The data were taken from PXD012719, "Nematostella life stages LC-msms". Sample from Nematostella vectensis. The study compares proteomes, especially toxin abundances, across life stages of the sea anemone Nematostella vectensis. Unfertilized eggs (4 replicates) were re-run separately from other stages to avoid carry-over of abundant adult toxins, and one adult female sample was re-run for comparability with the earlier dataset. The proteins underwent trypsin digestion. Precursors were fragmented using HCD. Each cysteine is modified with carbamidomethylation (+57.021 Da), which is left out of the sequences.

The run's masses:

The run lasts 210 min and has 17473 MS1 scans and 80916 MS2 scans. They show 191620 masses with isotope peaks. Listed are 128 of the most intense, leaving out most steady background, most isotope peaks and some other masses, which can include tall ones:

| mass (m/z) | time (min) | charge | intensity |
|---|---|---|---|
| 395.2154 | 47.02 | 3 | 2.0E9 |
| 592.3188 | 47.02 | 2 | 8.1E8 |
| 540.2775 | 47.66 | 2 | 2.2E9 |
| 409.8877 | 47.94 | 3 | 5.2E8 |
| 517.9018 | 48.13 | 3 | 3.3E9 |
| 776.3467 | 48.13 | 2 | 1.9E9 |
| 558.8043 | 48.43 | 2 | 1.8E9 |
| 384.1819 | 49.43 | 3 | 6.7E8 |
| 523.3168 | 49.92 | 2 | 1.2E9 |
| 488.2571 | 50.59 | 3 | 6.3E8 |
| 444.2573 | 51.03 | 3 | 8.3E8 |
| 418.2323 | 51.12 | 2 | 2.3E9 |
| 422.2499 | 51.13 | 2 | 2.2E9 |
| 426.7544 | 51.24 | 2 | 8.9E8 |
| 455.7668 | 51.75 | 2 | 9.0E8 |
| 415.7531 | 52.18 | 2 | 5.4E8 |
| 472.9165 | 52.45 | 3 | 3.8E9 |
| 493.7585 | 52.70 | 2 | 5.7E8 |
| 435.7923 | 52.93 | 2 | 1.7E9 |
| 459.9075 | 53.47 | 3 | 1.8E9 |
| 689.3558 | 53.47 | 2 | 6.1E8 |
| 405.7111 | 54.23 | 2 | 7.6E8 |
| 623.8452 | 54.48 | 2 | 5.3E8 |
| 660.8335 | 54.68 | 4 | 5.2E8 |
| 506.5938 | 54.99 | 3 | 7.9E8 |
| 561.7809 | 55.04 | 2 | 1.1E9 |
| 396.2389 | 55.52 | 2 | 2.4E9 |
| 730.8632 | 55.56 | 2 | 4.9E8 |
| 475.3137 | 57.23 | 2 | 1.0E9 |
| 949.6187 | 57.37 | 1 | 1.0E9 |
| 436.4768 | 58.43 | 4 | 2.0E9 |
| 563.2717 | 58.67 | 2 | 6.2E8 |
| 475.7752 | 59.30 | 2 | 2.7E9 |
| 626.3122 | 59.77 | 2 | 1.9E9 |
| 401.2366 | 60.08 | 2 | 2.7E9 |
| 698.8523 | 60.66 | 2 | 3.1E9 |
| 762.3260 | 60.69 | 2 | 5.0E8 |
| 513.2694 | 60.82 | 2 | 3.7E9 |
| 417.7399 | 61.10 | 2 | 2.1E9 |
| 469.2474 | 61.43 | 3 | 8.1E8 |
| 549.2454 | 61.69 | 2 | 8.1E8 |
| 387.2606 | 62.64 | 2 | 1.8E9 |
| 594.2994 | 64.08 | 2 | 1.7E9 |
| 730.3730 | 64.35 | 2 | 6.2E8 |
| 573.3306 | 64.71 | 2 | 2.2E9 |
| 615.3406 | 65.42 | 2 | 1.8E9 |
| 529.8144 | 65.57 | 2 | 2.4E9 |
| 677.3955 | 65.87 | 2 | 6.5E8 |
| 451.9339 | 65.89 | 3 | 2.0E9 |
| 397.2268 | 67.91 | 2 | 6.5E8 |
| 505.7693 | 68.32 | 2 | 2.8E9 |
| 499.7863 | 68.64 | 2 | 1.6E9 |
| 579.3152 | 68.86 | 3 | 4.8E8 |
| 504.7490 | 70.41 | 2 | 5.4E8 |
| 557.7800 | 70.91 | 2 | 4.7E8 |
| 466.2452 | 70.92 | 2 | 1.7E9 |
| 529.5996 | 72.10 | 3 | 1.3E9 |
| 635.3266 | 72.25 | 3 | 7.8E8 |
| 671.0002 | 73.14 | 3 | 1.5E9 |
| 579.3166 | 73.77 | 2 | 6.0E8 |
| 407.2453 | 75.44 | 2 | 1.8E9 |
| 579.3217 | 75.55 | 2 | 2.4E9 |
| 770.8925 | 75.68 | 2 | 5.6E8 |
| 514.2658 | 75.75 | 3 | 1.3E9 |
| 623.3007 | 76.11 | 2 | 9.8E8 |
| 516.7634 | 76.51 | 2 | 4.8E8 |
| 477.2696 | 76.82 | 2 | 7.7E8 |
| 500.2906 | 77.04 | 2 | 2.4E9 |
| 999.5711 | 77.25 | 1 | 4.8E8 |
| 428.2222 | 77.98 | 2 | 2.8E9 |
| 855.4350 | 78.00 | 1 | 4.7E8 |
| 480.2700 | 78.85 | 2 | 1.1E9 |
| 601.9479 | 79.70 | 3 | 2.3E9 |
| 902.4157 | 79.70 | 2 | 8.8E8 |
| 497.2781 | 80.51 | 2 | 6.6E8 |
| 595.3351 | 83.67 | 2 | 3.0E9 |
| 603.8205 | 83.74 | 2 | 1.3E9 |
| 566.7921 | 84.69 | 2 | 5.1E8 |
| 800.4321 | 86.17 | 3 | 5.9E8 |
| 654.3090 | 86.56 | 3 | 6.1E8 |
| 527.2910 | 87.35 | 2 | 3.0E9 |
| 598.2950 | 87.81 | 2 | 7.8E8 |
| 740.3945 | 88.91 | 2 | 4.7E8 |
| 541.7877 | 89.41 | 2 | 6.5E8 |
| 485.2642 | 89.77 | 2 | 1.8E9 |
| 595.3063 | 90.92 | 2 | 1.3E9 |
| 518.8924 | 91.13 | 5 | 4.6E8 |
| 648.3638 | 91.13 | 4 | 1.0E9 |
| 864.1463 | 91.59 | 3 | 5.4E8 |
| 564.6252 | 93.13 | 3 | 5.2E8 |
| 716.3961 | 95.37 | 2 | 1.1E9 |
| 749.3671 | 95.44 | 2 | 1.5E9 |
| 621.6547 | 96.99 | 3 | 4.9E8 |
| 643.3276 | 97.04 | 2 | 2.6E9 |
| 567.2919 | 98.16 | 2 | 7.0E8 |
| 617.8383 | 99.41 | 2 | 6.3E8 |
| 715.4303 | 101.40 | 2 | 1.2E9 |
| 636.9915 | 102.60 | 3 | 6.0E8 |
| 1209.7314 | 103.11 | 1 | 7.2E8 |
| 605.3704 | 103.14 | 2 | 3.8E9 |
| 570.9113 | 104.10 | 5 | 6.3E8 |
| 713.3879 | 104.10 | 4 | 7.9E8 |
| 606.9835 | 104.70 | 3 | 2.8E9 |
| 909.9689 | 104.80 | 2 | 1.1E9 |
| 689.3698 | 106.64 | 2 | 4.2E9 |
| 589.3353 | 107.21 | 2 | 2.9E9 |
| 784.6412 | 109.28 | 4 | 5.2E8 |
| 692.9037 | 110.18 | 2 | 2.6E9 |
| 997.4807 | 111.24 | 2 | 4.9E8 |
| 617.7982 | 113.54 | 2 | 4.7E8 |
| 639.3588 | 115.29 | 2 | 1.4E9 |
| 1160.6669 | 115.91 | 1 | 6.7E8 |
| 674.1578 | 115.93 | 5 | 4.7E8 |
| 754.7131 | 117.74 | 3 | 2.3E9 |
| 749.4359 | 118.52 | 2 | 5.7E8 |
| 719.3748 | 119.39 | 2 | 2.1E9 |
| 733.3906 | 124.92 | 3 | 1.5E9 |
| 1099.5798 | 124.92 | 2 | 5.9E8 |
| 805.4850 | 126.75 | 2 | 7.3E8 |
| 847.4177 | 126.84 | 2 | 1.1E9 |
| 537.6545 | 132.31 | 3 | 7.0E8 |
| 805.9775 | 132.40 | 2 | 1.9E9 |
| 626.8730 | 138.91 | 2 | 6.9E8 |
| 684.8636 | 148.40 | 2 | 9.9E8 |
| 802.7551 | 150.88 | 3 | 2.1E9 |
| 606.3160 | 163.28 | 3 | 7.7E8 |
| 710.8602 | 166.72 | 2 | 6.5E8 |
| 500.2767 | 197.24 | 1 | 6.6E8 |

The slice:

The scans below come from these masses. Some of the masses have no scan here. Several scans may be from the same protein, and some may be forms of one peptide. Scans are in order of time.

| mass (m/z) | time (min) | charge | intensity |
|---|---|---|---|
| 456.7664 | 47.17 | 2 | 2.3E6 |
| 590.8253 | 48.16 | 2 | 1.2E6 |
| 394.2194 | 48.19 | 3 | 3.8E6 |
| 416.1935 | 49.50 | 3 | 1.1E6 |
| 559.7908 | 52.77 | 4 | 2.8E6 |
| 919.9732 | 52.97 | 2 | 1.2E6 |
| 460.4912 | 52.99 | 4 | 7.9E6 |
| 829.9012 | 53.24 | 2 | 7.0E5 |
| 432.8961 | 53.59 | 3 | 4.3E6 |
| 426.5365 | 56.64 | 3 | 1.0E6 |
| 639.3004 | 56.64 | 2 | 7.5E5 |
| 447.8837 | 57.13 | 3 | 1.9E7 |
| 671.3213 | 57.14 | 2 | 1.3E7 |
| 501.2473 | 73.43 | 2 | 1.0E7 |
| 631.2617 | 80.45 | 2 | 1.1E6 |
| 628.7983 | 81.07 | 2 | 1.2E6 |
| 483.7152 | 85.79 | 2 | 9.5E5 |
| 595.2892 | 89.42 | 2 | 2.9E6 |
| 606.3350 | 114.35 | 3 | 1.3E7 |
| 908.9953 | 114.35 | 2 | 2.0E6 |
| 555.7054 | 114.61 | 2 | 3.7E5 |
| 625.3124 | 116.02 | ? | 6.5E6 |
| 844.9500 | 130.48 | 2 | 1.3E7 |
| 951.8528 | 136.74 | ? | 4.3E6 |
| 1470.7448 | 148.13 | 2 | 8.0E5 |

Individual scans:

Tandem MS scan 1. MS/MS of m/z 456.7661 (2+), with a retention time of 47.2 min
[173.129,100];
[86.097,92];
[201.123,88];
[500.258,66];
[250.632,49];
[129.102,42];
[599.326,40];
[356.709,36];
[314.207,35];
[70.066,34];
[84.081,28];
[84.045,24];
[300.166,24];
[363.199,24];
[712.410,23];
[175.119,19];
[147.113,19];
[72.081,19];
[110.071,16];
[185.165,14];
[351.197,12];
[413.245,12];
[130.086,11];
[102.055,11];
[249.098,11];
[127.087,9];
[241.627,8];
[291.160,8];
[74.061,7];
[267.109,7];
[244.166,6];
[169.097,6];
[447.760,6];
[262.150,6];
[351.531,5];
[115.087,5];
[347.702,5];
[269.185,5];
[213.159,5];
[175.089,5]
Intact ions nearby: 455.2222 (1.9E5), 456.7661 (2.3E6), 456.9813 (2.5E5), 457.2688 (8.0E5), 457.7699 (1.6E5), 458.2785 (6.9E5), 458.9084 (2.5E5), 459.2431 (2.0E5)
What each peak is: y1+ 175.119, y2+ 262.150, y3+ 363.199, y4+ 500.258, y4++ 250.632, y5+ 599.326, y5++ 300.166, y6+ 712.410, y6++ 356.709, b2+ 201.123, b3+ 314.207, y4-H2O++ 241.627, y5-H2O++ 291.160, y6-H2O++ 347.702, a2+ 173.129, prec-H2O++ 447.760, LV-CO internal 185.165, LV internal 213.159, Imm-V 72.081, Imm-T 74.061, Imm-L/I 86.097, Imm-H 110.071
Sequence: SLLVHTSR
Estimated confidence: 0.99
From: 60S ribosomal protein L3 (NEMVEDRAFT_v1g237519, A7SU78)

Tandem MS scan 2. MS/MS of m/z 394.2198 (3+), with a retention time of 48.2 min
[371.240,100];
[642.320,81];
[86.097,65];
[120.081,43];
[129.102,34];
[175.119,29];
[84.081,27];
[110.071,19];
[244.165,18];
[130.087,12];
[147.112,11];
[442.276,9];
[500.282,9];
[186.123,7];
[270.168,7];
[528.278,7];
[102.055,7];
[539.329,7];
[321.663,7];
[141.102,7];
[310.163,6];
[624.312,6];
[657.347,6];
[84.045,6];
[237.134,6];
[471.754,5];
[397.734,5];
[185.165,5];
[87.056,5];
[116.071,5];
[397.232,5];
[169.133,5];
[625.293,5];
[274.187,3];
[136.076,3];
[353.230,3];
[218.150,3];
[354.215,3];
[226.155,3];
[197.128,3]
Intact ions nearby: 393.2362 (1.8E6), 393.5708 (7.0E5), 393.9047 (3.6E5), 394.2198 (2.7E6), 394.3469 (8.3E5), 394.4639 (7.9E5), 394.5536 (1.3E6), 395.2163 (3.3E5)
What each peak is: y1+ 175.119, y2+ 274.187, y3+ 371.240, y3++ 186.123, y4+ 442.276, y5+ 539.329, y5++ 270.168, b4+ 528.278, b5+ 642.320, b5++ 321.663, y3-H2O+ 353.230, y3-NH3+ 354.215, b5-H2O+ 624.312, b5-NH3+ 625.293, a1+ 102.055, a4+ 500.282, PV-CO internal 169.133, PV internal 197.128, Imm-E-H2O 84.045, Imm-L/I 86.097, Imm-N 87.056
Sequence: ERLENPAPVR
Estimated confidence: 0.99
From: 60S ribosomal protein L3 (NEMVEDRAFT_v1g237519, A7SU78)

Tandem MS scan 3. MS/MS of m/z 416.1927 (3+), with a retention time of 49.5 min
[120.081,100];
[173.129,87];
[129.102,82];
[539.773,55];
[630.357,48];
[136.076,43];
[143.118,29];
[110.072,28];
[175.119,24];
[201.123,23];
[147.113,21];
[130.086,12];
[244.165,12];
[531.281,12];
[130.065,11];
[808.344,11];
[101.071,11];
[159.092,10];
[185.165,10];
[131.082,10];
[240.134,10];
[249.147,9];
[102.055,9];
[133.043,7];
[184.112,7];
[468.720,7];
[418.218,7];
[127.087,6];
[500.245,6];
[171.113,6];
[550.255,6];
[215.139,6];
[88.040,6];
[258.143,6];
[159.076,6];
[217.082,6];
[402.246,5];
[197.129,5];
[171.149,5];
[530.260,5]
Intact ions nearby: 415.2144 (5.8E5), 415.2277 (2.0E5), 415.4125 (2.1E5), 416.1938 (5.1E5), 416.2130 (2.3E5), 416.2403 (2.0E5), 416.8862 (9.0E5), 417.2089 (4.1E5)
What each peak is: y1+ 147.113, y6+ 808.344, y7++ 468.720, y8++ 550.255, y1-H2O+ 129.102, y1-NH3+ 130.086, Imm-F 120.081, Imm-C(cam) 133.043, Imm-Y 136.076, Imm-W 159.092
Sequence: FYKNWCNSK
Estimated confidence: 0.98
From: 60S ribosomal protein L3 (NEMVEDRAFT_v1g237519, A7SU78)

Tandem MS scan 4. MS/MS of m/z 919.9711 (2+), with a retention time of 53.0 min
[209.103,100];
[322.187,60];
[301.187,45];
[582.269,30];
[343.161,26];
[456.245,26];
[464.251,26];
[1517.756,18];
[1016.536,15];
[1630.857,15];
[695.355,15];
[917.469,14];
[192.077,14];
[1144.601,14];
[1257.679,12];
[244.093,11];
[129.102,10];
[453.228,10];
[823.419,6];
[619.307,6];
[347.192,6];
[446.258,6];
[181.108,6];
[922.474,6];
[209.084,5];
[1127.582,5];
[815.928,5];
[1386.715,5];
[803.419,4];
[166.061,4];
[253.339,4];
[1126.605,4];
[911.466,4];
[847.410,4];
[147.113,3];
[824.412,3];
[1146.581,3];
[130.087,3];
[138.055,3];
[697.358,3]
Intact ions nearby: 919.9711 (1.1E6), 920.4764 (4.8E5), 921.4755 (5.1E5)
What each peak is: y1+ 147.113, y3+ 347.192, y4+ 446.258, y8+ 803.419, y9+ 917.469, y10+ 1016.536, y11+ 1144.601, y12+ 1257.679, y13+ 1386.715, y14+ 1517.756, y15+ 1630.857, y15++ 815.928, b2+ 209.103, b3+ 322.187, b4+ 453.228, b5+ 582.269, b6+ 695.355, b7+ 823.419, b8+ 922.474, b13++ 697.358, y1-H2O+ 129.102, y1-NH3+ 130.087, y11-NH3+ 1127.582, a2+ 181.108, prec-NH3++ 911.466
Sequence: AHIMEIQVNGGKDVAEK
Estimated confidence: 0.99
From: 60S ribosomal protein L3 (NEMVEDRAFT_v1g237519, A7SU78)

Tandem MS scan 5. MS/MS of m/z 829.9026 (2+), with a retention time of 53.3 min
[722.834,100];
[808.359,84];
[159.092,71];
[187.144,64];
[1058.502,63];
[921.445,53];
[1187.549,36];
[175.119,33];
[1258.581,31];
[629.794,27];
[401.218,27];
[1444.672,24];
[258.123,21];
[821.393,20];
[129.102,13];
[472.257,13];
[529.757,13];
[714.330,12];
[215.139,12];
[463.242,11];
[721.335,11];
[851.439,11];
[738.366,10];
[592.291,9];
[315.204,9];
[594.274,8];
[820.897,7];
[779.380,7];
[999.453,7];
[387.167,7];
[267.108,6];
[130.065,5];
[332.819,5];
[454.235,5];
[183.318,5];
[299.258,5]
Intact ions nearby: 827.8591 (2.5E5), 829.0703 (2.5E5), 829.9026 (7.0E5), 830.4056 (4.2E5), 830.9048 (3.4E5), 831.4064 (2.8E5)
What each peak is: y1+ 175.119, y3+ 463.242, y4+ 592.291, y5+ 721.335, y6+ 808.359, y7+ 921.445, y8+ 1058.502, y8++ 529.757, y9+ 1187.549, y9++ 594.274, y10+ 1258.581, y10++ 629.794, y11+ 1444.672, y11++ 722.834, y12++ 779.380, b2+ 215.139, b3+ 401.218, b4+ 472.257, b6+ 738.366, b7+ 851.439, y11-NH3++ 714.330, a2+ 187.144, prec-H2O++ 820.897, prec-NH3++ 821.393, WA internal 258.123, EH internal 267.108, WAE internal 387.167, Imm-W 159.092
Sequence: TIWAEHLSEECKR
Estimated confidence: 0.99
From: 60S ribosomal protein L3 (NEMVEDRAFT_v1g237519, A7SU78)

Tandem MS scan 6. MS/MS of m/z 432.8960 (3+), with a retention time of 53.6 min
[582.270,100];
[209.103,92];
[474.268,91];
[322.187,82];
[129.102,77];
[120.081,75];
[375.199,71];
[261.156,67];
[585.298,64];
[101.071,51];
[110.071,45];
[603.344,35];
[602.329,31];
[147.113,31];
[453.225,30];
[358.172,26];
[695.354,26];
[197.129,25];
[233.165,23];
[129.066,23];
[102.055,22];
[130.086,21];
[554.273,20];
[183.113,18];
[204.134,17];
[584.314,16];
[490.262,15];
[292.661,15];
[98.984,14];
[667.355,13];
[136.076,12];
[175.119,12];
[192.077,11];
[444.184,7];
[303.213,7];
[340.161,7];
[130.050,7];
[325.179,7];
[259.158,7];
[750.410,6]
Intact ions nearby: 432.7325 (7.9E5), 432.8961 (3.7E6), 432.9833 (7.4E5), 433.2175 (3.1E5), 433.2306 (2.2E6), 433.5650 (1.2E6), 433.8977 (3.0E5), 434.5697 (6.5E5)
Relative to scan 4, the neutral mass is about 542.26 Da lighter. Shared peaks include scan 4's b2+, b3+, b4+, b5+, b6+ and y1+. Shifted by that mass: scan 4's y8+ to 261.156 (y3+ here), y9+ to 375.199 (y4+ here), y10+ to 474.268 (y5+ here), y11+ to 602.329 (y6+ here).
What each peak is: y1+ 147.113, y2+ 204.134, y3+ 261.156, y4+ 375.199, y5+ 474.268, y6+ 602.329, b2+ 209.103, b3+ 322.187, b4+ 453.225, b5+ 582.270, b6+ 695.354, y1-H2O+ 129.102, y1-NH3+ 130.086, y4-NH3+ 358.172, y6-NH3+ 585.298, a5+ 554.273, a6+ 667.355, Imm-Q 101.071, Imm-E 102.055, Imm-H 110.071
Sequence: AHIMEIQVNGGK
Estimated confidence: 0.99
From: 60S ribosomal protein L3 (NEMVEDRAFT_v1g237519, A7SU78)

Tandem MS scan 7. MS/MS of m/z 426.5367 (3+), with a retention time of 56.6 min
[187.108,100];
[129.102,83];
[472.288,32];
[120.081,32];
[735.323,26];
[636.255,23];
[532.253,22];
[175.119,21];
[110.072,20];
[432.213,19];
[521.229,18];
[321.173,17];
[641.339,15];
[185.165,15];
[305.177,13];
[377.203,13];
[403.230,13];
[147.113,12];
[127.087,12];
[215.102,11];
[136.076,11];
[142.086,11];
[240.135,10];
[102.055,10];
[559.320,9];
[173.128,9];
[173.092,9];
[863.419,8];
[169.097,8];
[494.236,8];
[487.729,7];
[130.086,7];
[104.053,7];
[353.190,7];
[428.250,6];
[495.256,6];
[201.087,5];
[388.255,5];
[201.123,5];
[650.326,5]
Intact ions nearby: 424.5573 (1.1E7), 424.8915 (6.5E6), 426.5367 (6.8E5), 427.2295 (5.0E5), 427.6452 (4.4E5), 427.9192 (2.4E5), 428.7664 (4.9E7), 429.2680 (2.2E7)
What each peak is: y1+ 175.119, y3+ 521.229, y4+ 636.255, y5+ 735.323, y6+ 863.419, y6++ 432.213, y8++ 532.253, b2+ 215.102, y7-H2O++ 487.729, a2+ 187.108, VAEK internal 428.250, Imm-E 102.055
Sequence: DVAEKVDWCR
Estimated confidence: 0.99
From: 60S ribosomal protein L3 (NEMVEDRAFT_v1g237519, A7SU78)

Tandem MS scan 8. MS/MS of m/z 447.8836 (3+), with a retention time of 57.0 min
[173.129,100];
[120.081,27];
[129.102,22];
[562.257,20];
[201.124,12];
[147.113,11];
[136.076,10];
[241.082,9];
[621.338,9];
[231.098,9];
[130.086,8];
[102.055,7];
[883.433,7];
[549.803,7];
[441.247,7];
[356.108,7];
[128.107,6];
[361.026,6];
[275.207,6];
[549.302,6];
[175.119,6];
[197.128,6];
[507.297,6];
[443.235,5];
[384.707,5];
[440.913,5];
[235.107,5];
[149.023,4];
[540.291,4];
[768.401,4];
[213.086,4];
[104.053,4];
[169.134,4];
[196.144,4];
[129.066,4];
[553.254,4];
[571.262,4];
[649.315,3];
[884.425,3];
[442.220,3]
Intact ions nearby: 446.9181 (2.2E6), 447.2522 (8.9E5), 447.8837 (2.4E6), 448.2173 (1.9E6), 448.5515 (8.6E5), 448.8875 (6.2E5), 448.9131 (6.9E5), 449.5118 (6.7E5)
What each peak is: y1+ 147.113, y2+ 275.207, y4+ 507.297, y5+ 621.338, y6+ 768.401, y6++ 384.707, y7+ 883.433, y7++ 442.220, y9++ 571.262, b2+ 201.124, y1-H2O+ 129.102, y1-NH3+ 130.086, y9-H2O++ 562.257, a2+ 173.129, Imm-E 102.055, Imm-M 104.053, Imm-F 120.081
Sequence: SIEEDFNTMKK
Estimated confidence: 0.99
From: 60S ribosomal protein L3 (NEMVEDRAFT_v1g237519, A7SU78)

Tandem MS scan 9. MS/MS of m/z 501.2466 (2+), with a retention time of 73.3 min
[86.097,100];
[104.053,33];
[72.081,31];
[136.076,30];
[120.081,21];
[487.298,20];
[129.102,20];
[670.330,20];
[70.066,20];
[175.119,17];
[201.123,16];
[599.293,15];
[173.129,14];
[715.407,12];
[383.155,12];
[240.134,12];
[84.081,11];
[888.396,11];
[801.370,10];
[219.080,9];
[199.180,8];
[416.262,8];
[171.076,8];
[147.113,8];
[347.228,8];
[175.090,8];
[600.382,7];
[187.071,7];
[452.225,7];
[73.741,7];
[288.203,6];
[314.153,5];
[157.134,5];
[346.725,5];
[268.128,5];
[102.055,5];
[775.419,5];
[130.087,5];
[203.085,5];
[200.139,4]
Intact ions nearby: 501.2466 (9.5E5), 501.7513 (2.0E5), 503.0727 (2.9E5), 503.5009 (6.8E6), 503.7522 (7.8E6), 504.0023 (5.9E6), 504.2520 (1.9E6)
What each peak is: y1+ 175.119, y7+ 888.396, a3+ 200.139, Imm-L/I 86.097, Imm-Y 136.076
Sequence: LGGWYSYR
Estimated confidence: 0.65
Other possibilities: VTYWYGGR - 0.05
The evidence is split between these peptides.
From: C-factor (NEMVEDRAFT_v1g95288, A7RW42), if the peptide is right

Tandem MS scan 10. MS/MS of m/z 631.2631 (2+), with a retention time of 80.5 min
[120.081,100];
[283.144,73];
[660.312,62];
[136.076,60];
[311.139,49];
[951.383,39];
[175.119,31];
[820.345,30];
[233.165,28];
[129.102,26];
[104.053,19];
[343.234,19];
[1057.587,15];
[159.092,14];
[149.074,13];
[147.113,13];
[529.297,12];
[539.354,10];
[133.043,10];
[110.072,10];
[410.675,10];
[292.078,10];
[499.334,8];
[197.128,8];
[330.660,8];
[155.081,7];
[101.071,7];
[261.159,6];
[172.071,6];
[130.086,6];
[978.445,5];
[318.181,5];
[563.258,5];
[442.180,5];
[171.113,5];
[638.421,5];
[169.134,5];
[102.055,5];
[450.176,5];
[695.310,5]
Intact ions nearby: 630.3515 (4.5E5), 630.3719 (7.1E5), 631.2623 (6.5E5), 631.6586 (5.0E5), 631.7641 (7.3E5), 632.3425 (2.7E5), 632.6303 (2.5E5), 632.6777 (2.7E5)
What each peak is: y1+ 175.119, y3+ 450.176, y4+ 563.258, y5+ 660.312, y5++ 330.660, y6+ 820.345, y6++ 410.675, y7+ 951.383, b2+ 311.139, b3+ 442.180, a2+ 283.144, MC internal 292.078, Imm-M 104.053, Imm-F 120.081, Imm-C(cam) 133.043, Imm-Y 136.076
Sequence: FYMCPLCDR
Estimated confidence: 0.99
From: Anoctamin (NEMVEDRAFT_v1g159852, A7RKU7)

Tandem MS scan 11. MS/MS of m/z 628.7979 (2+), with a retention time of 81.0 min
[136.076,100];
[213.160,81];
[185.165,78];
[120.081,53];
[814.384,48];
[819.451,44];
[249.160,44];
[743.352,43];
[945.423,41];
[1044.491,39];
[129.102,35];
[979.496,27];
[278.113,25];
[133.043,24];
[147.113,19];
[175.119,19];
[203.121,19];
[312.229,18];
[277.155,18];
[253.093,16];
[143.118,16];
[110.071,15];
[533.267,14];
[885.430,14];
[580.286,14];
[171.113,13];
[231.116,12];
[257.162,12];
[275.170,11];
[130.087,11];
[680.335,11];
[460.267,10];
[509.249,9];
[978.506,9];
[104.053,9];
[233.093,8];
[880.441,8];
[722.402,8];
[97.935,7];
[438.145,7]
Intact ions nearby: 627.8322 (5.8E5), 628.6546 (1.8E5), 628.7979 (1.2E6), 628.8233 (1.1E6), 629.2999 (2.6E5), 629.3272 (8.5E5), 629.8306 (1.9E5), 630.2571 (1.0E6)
What each peak is: y1+ 175.119, y3+ 460.267, y5+ 722.402, y6+ 819.451, b2+ 278.113, b3+ 438.145, y2-NH3+ 257.162, Imm-C(cam) 133.043, Imm-Y 136.076
Sequence: YNCPYVWVR
Estimated confidence: 0.99
From: DUF7886 domain-containing protein (NEMVEDRAFT_v1g52158, A7SM38)

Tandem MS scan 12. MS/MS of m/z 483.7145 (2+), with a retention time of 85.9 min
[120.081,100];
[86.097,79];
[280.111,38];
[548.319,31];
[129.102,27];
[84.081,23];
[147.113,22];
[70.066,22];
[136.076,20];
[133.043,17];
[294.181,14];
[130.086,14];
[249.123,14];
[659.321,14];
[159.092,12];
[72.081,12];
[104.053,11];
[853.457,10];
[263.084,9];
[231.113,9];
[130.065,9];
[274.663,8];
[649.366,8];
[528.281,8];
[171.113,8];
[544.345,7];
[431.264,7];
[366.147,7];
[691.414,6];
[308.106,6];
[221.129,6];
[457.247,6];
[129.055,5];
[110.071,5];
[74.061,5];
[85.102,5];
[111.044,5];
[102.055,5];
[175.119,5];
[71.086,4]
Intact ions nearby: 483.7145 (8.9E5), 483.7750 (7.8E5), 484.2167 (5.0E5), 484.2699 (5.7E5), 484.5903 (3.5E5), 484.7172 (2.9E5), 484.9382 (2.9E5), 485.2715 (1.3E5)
What each peak is: y1+ 147.113, y2+ 294.181, y3+ 457.247, y4+ 528.281, y5+ 659.321, b2+ 308.106, y1-H2O+ 129.102, y1-NH3+ 130.086, a1+ 133.043, a2+ 280.111, MAY internal 366.147, Imm-K-NH3 84.081, Imm-M 104.053, Imm-F 120.081, Imm-Y 136.076
Sequence: CFMAYFK
Estimated confidence: 0.99
From: Anoctamin (NEMVEDRAFT_v1g159852, A7RKU7)

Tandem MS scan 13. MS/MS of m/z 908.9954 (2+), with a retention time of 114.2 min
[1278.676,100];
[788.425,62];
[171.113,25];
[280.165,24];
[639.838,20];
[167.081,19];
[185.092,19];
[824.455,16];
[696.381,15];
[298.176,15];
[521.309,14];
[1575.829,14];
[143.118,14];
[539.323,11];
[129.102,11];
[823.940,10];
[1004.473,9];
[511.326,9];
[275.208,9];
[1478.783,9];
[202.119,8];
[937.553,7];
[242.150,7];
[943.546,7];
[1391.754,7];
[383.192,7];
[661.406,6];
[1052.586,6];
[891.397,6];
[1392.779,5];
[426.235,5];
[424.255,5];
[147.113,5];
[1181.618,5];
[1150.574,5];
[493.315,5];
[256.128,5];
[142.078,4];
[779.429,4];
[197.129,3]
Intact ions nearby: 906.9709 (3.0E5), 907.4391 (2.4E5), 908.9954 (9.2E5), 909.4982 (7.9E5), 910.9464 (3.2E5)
What each peak is: y1+ 147.113, y2+ 275.208, y5+ 661.406, y7+ 937.553, y8+ 1052.586, y9+ 1181.618, y10+ 1278.676, y10++ 639.838, y11+ 1391.754, y11++ 696.381, y12+ 1478.783, y13+ 1575.829, y13++ 788.425, y14++ 823.940, b2+ 171.113, b3+ 242.150, b5+ 426.235, b6+ 539.323, y1-H2O+ 129.102, y13-H2O++ 779.429, b6-H2O+ 521.309, a2+ 143.118, a6+ 511.326, PS-H2O internal 167.081, PS internal 185.092, APS internal 256.128, PSL-H2O internal 280.165, PSL internal 298.176
Sequence: GLAPSLPEDLYCLIKK
Estimated confidence: 0.99
From: Small ribosomal subunit protein uS15 (NEMVEDRAFT_v1g235818, A7SQP1)

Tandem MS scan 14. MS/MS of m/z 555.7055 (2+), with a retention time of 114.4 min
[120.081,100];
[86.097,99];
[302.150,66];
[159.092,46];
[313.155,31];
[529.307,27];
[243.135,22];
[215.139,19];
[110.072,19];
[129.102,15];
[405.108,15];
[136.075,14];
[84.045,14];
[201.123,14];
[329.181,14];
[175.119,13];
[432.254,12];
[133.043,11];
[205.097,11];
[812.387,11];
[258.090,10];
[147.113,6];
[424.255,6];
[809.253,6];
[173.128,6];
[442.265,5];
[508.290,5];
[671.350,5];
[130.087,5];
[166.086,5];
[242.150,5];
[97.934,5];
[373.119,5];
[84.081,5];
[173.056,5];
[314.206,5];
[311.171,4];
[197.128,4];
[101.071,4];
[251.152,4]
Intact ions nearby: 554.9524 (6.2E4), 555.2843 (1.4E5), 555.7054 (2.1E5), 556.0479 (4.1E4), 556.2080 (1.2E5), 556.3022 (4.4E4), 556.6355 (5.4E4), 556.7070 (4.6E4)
What each peak is: y1+ 205.097, y2+ 302.150, b3+ 405.108, b6+ 809.253, a1+ 133.043, DPC internal 373.119, Imm-E-H2O 84.045, Imm-F 120.081, Imm-W 159.092
Sequence: CEDPCFPW
Estimated confidence: 0.30
From: Acid ceramidase (NEMVEDRAFT_v1g246414, A7SNP3), if the peptide is right

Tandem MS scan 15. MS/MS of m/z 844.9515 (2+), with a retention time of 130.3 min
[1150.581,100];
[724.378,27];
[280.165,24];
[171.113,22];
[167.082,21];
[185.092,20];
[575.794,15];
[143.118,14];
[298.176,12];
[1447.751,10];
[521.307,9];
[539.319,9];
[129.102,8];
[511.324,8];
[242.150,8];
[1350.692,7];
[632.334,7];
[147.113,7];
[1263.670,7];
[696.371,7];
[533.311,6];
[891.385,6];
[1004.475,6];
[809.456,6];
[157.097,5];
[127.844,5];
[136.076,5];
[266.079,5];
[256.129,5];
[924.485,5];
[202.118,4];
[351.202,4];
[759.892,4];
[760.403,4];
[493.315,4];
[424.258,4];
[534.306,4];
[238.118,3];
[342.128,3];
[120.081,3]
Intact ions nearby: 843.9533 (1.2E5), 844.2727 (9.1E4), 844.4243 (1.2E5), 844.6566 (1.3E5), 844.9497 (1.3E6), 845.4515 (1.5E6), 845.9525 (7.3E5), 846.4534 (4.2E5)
Relative to scan 13, the neutral mass is about 128.09 Da lighter. The peaks in common include scan 13's b2+, b3+, b6+ and y1+. Shifted by that mass, divided by the ion's charge: that scan's y5+ to 533.311 (y4+ here), y7+ to 809.456 (y6+ here), y8+ to 924.485 (y7+ here), y10+ to 1150.581 (y9+ here), y10++ to 575.794 (y9++ here).
What each peak is: y1+ 147.113, y4+ 533.311, y5+ 696.371, y6+ 809.456, y7+ 924.485, y9+ 1150.581, y9++ 575.794, y10+ 1263.670, y10++ 632.334, y11+ 1350.692, y12+ 1447.751, y12++ 724.378, y13++ 759.892, b2+ 171.113, b3+ 242.150, b6+ 539.319, y1-H2O+ 129.102, b6-H2O+ 521.307, a2+ 143.118, a6+ 511.324, PS-CO internal 157.097, PS-H2O internal 167.082, PS internal 185.092, APS-H2O internal 238.118, APS internal 256.129, PSL-H2O internal 280.165, PSL internal 298.176, PED internal 342.128, Imm-Y 136.076
Sequence: GLAPSLPEDLYCLIK
Estimated confidence: 0.99
From: Small ribosomal subunit protein uS15 (NEMVEDRAFT_v1g235818, A7SQP1)

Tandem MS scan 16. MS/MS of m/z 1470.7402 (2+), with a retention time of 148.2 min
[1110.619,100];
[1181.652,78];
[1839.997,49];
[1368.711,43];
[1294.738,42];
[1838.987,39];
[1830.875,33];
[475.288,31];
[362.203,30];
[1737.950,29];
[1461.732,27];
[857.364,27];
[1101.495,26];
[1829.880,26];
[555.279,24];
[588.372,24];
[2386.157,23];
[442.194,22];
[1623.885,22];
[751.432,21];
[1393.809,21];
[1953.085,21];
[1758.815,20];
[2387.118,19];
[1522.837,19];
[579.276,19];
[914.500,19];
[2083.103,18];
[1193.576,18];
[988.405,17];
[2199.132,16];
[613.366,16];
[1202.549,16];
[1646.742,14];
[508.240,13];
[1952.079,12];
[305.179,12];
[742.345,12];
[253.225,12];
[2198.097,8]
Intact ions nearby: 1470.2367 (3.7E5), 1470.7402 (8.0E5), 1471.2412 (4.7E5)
What each peak is: y3+ 305.179, y4+ 362.203, y5+ 475.288, y6+ 588.372, y7+ 751.432, y8+ 914.500, y10+ 1110.619, y11+ 1181.652, y12+ 1294.738, y13+ 1393.809, y14+ 1522.837, y15+ 1623.885, y16+ 1737.950, y17+ 1838.987, y18+ 1952.079, y19+ 2083.103, b4+ 508.240, b5+ 579.276, b6+ 742.345, b7+ 857.364, b8+ 988.405, b9+ 1101.495, b10+ 1202.549, b15+ 1758.815, b16+ 1829.880, prec-NH3++ 1461.732, b16+ iso1 1830.875, y17+ iso1 1839.997, y18+ iso1 1953.085
Sequence: SYKEAYDMLTNTEVLAPVYYILGGTK selected as M+1
Estimated confidence: 0.99
From: Acid ceramidase (NEMVEDRAFT_v1g246414, A7SNP3)

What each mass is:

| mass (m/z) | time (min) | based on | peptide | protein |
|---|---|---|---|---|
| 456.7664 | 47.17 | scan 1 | SLLVHTSR | 60S ribosomal protein L3 (A7SU78) |
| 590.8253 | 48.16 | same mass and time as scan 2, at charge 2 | ERLENPAPVR | 60S ribosomal protein L3 (A7SU78) |
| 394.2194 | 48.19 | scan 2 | ERLENPAPVR | 60S ribosomal protein L3 (A7SU78) |
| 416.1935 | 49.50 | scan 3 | FYKNWCNSK | 60S ribosomal protein L3 (A7SU78) |
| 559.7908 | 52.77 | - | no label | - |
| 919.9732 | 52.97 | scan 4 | AHIMEIQVNGGKDVAEK | 60S ribosomal protein L3 (A7SU78) |
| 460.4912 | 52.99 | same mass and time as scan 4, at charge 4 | AHIMEIQVNGGKDVAEK | 60S ribosomal protein L3 (A7SU78) |
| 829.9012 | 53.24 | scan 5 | TIWAEHLSEECKR | 60S ribosomal protein L3 (A7SU78) |
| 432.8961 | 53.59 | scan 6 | AHIMEIQVNGGK | 60S ribosomal protein L3 (A7SU78) |
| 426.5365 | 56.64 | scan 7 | DVAEKVDWCR | 60S ribosomal protein L3 (A7SU78) |
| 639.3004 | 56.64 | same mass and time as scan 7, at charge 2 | DVAEKVDWCR | 60S ribosomal protein L3 (A7SU78) |
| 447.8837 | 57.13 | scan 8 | SIEEDFNTMKK | 60S ribosomal protein L3 (A7SU78) |
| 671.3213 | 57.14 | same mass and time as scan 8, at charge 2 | SIEEDFNTMKK | 60S ribosomal protein L3 (A7SU78) |
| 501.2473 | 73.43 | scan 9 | LGGWYSYR (uncertain) | C-factor (A7RW42), if the peptide is right |
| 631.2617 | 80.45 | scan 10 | FYMCPLCDR | Anoctamin (A7RKU7) |
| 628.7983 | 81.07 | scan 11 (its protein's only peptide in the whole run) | YNCPYVWVR | DUF7886 domain-containing protein (A7SM38) (rests on one peptide) |
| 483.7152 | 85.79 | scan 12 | CFMAYFK | Anoctamin (A7RKU7) |
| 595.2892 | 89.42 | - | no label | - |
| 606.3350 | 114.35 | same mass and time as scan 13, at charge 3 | GLAPSLPEDLYCLIKK | Small ribosomal subunit protein uS15 (A7SQP1) |
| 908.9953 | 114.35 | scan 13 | GLAPSLPEDLYCLIKK | Small ribosomal subunit protein uS15 (A7SQP1) |
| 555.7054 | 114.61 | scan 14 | CEDPCFPW (only a guess) | Acid ceramidase (A7SNP3), if the peptide is right |
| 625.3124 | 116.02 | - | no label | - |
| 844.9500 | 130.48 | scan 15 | GLAPSLPEDLYCLIK | Small ribosomal subunit protein uS15 (A7SQP1) |
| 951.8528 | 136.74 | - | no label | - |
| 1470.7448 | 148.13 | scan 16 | SYKEAYDMLTNTEVLAPVYYILGGTK selected as M+1 | Acid ceramidase (A7SNP3) |

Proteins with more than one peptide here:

- Scans 1, 2, 3, 4, 5, 6, 7 and 8: 8 peptides of 60S ribosomal protein L3 (NEMVEDRAFT_v1g237519, A7SU78). These scans cover residues 104-116, 118-126, 145-155, 178-209 and 351-358 of its 406 residues.
- Scans 10 and 12: 2 peptides of Anoctamin (NEMVEDRAFT_v1g159852, A7RKU7). These scans cover residues 139-145 and 300-308 of its 853 residues.
- Scans 13 and 15: 2 peptides of Small ribosomal subunit protein uS15 (NEMVEDRAFT_v1g235818, A7SQP1). These scans cover residues 79-94 of its 151 residues.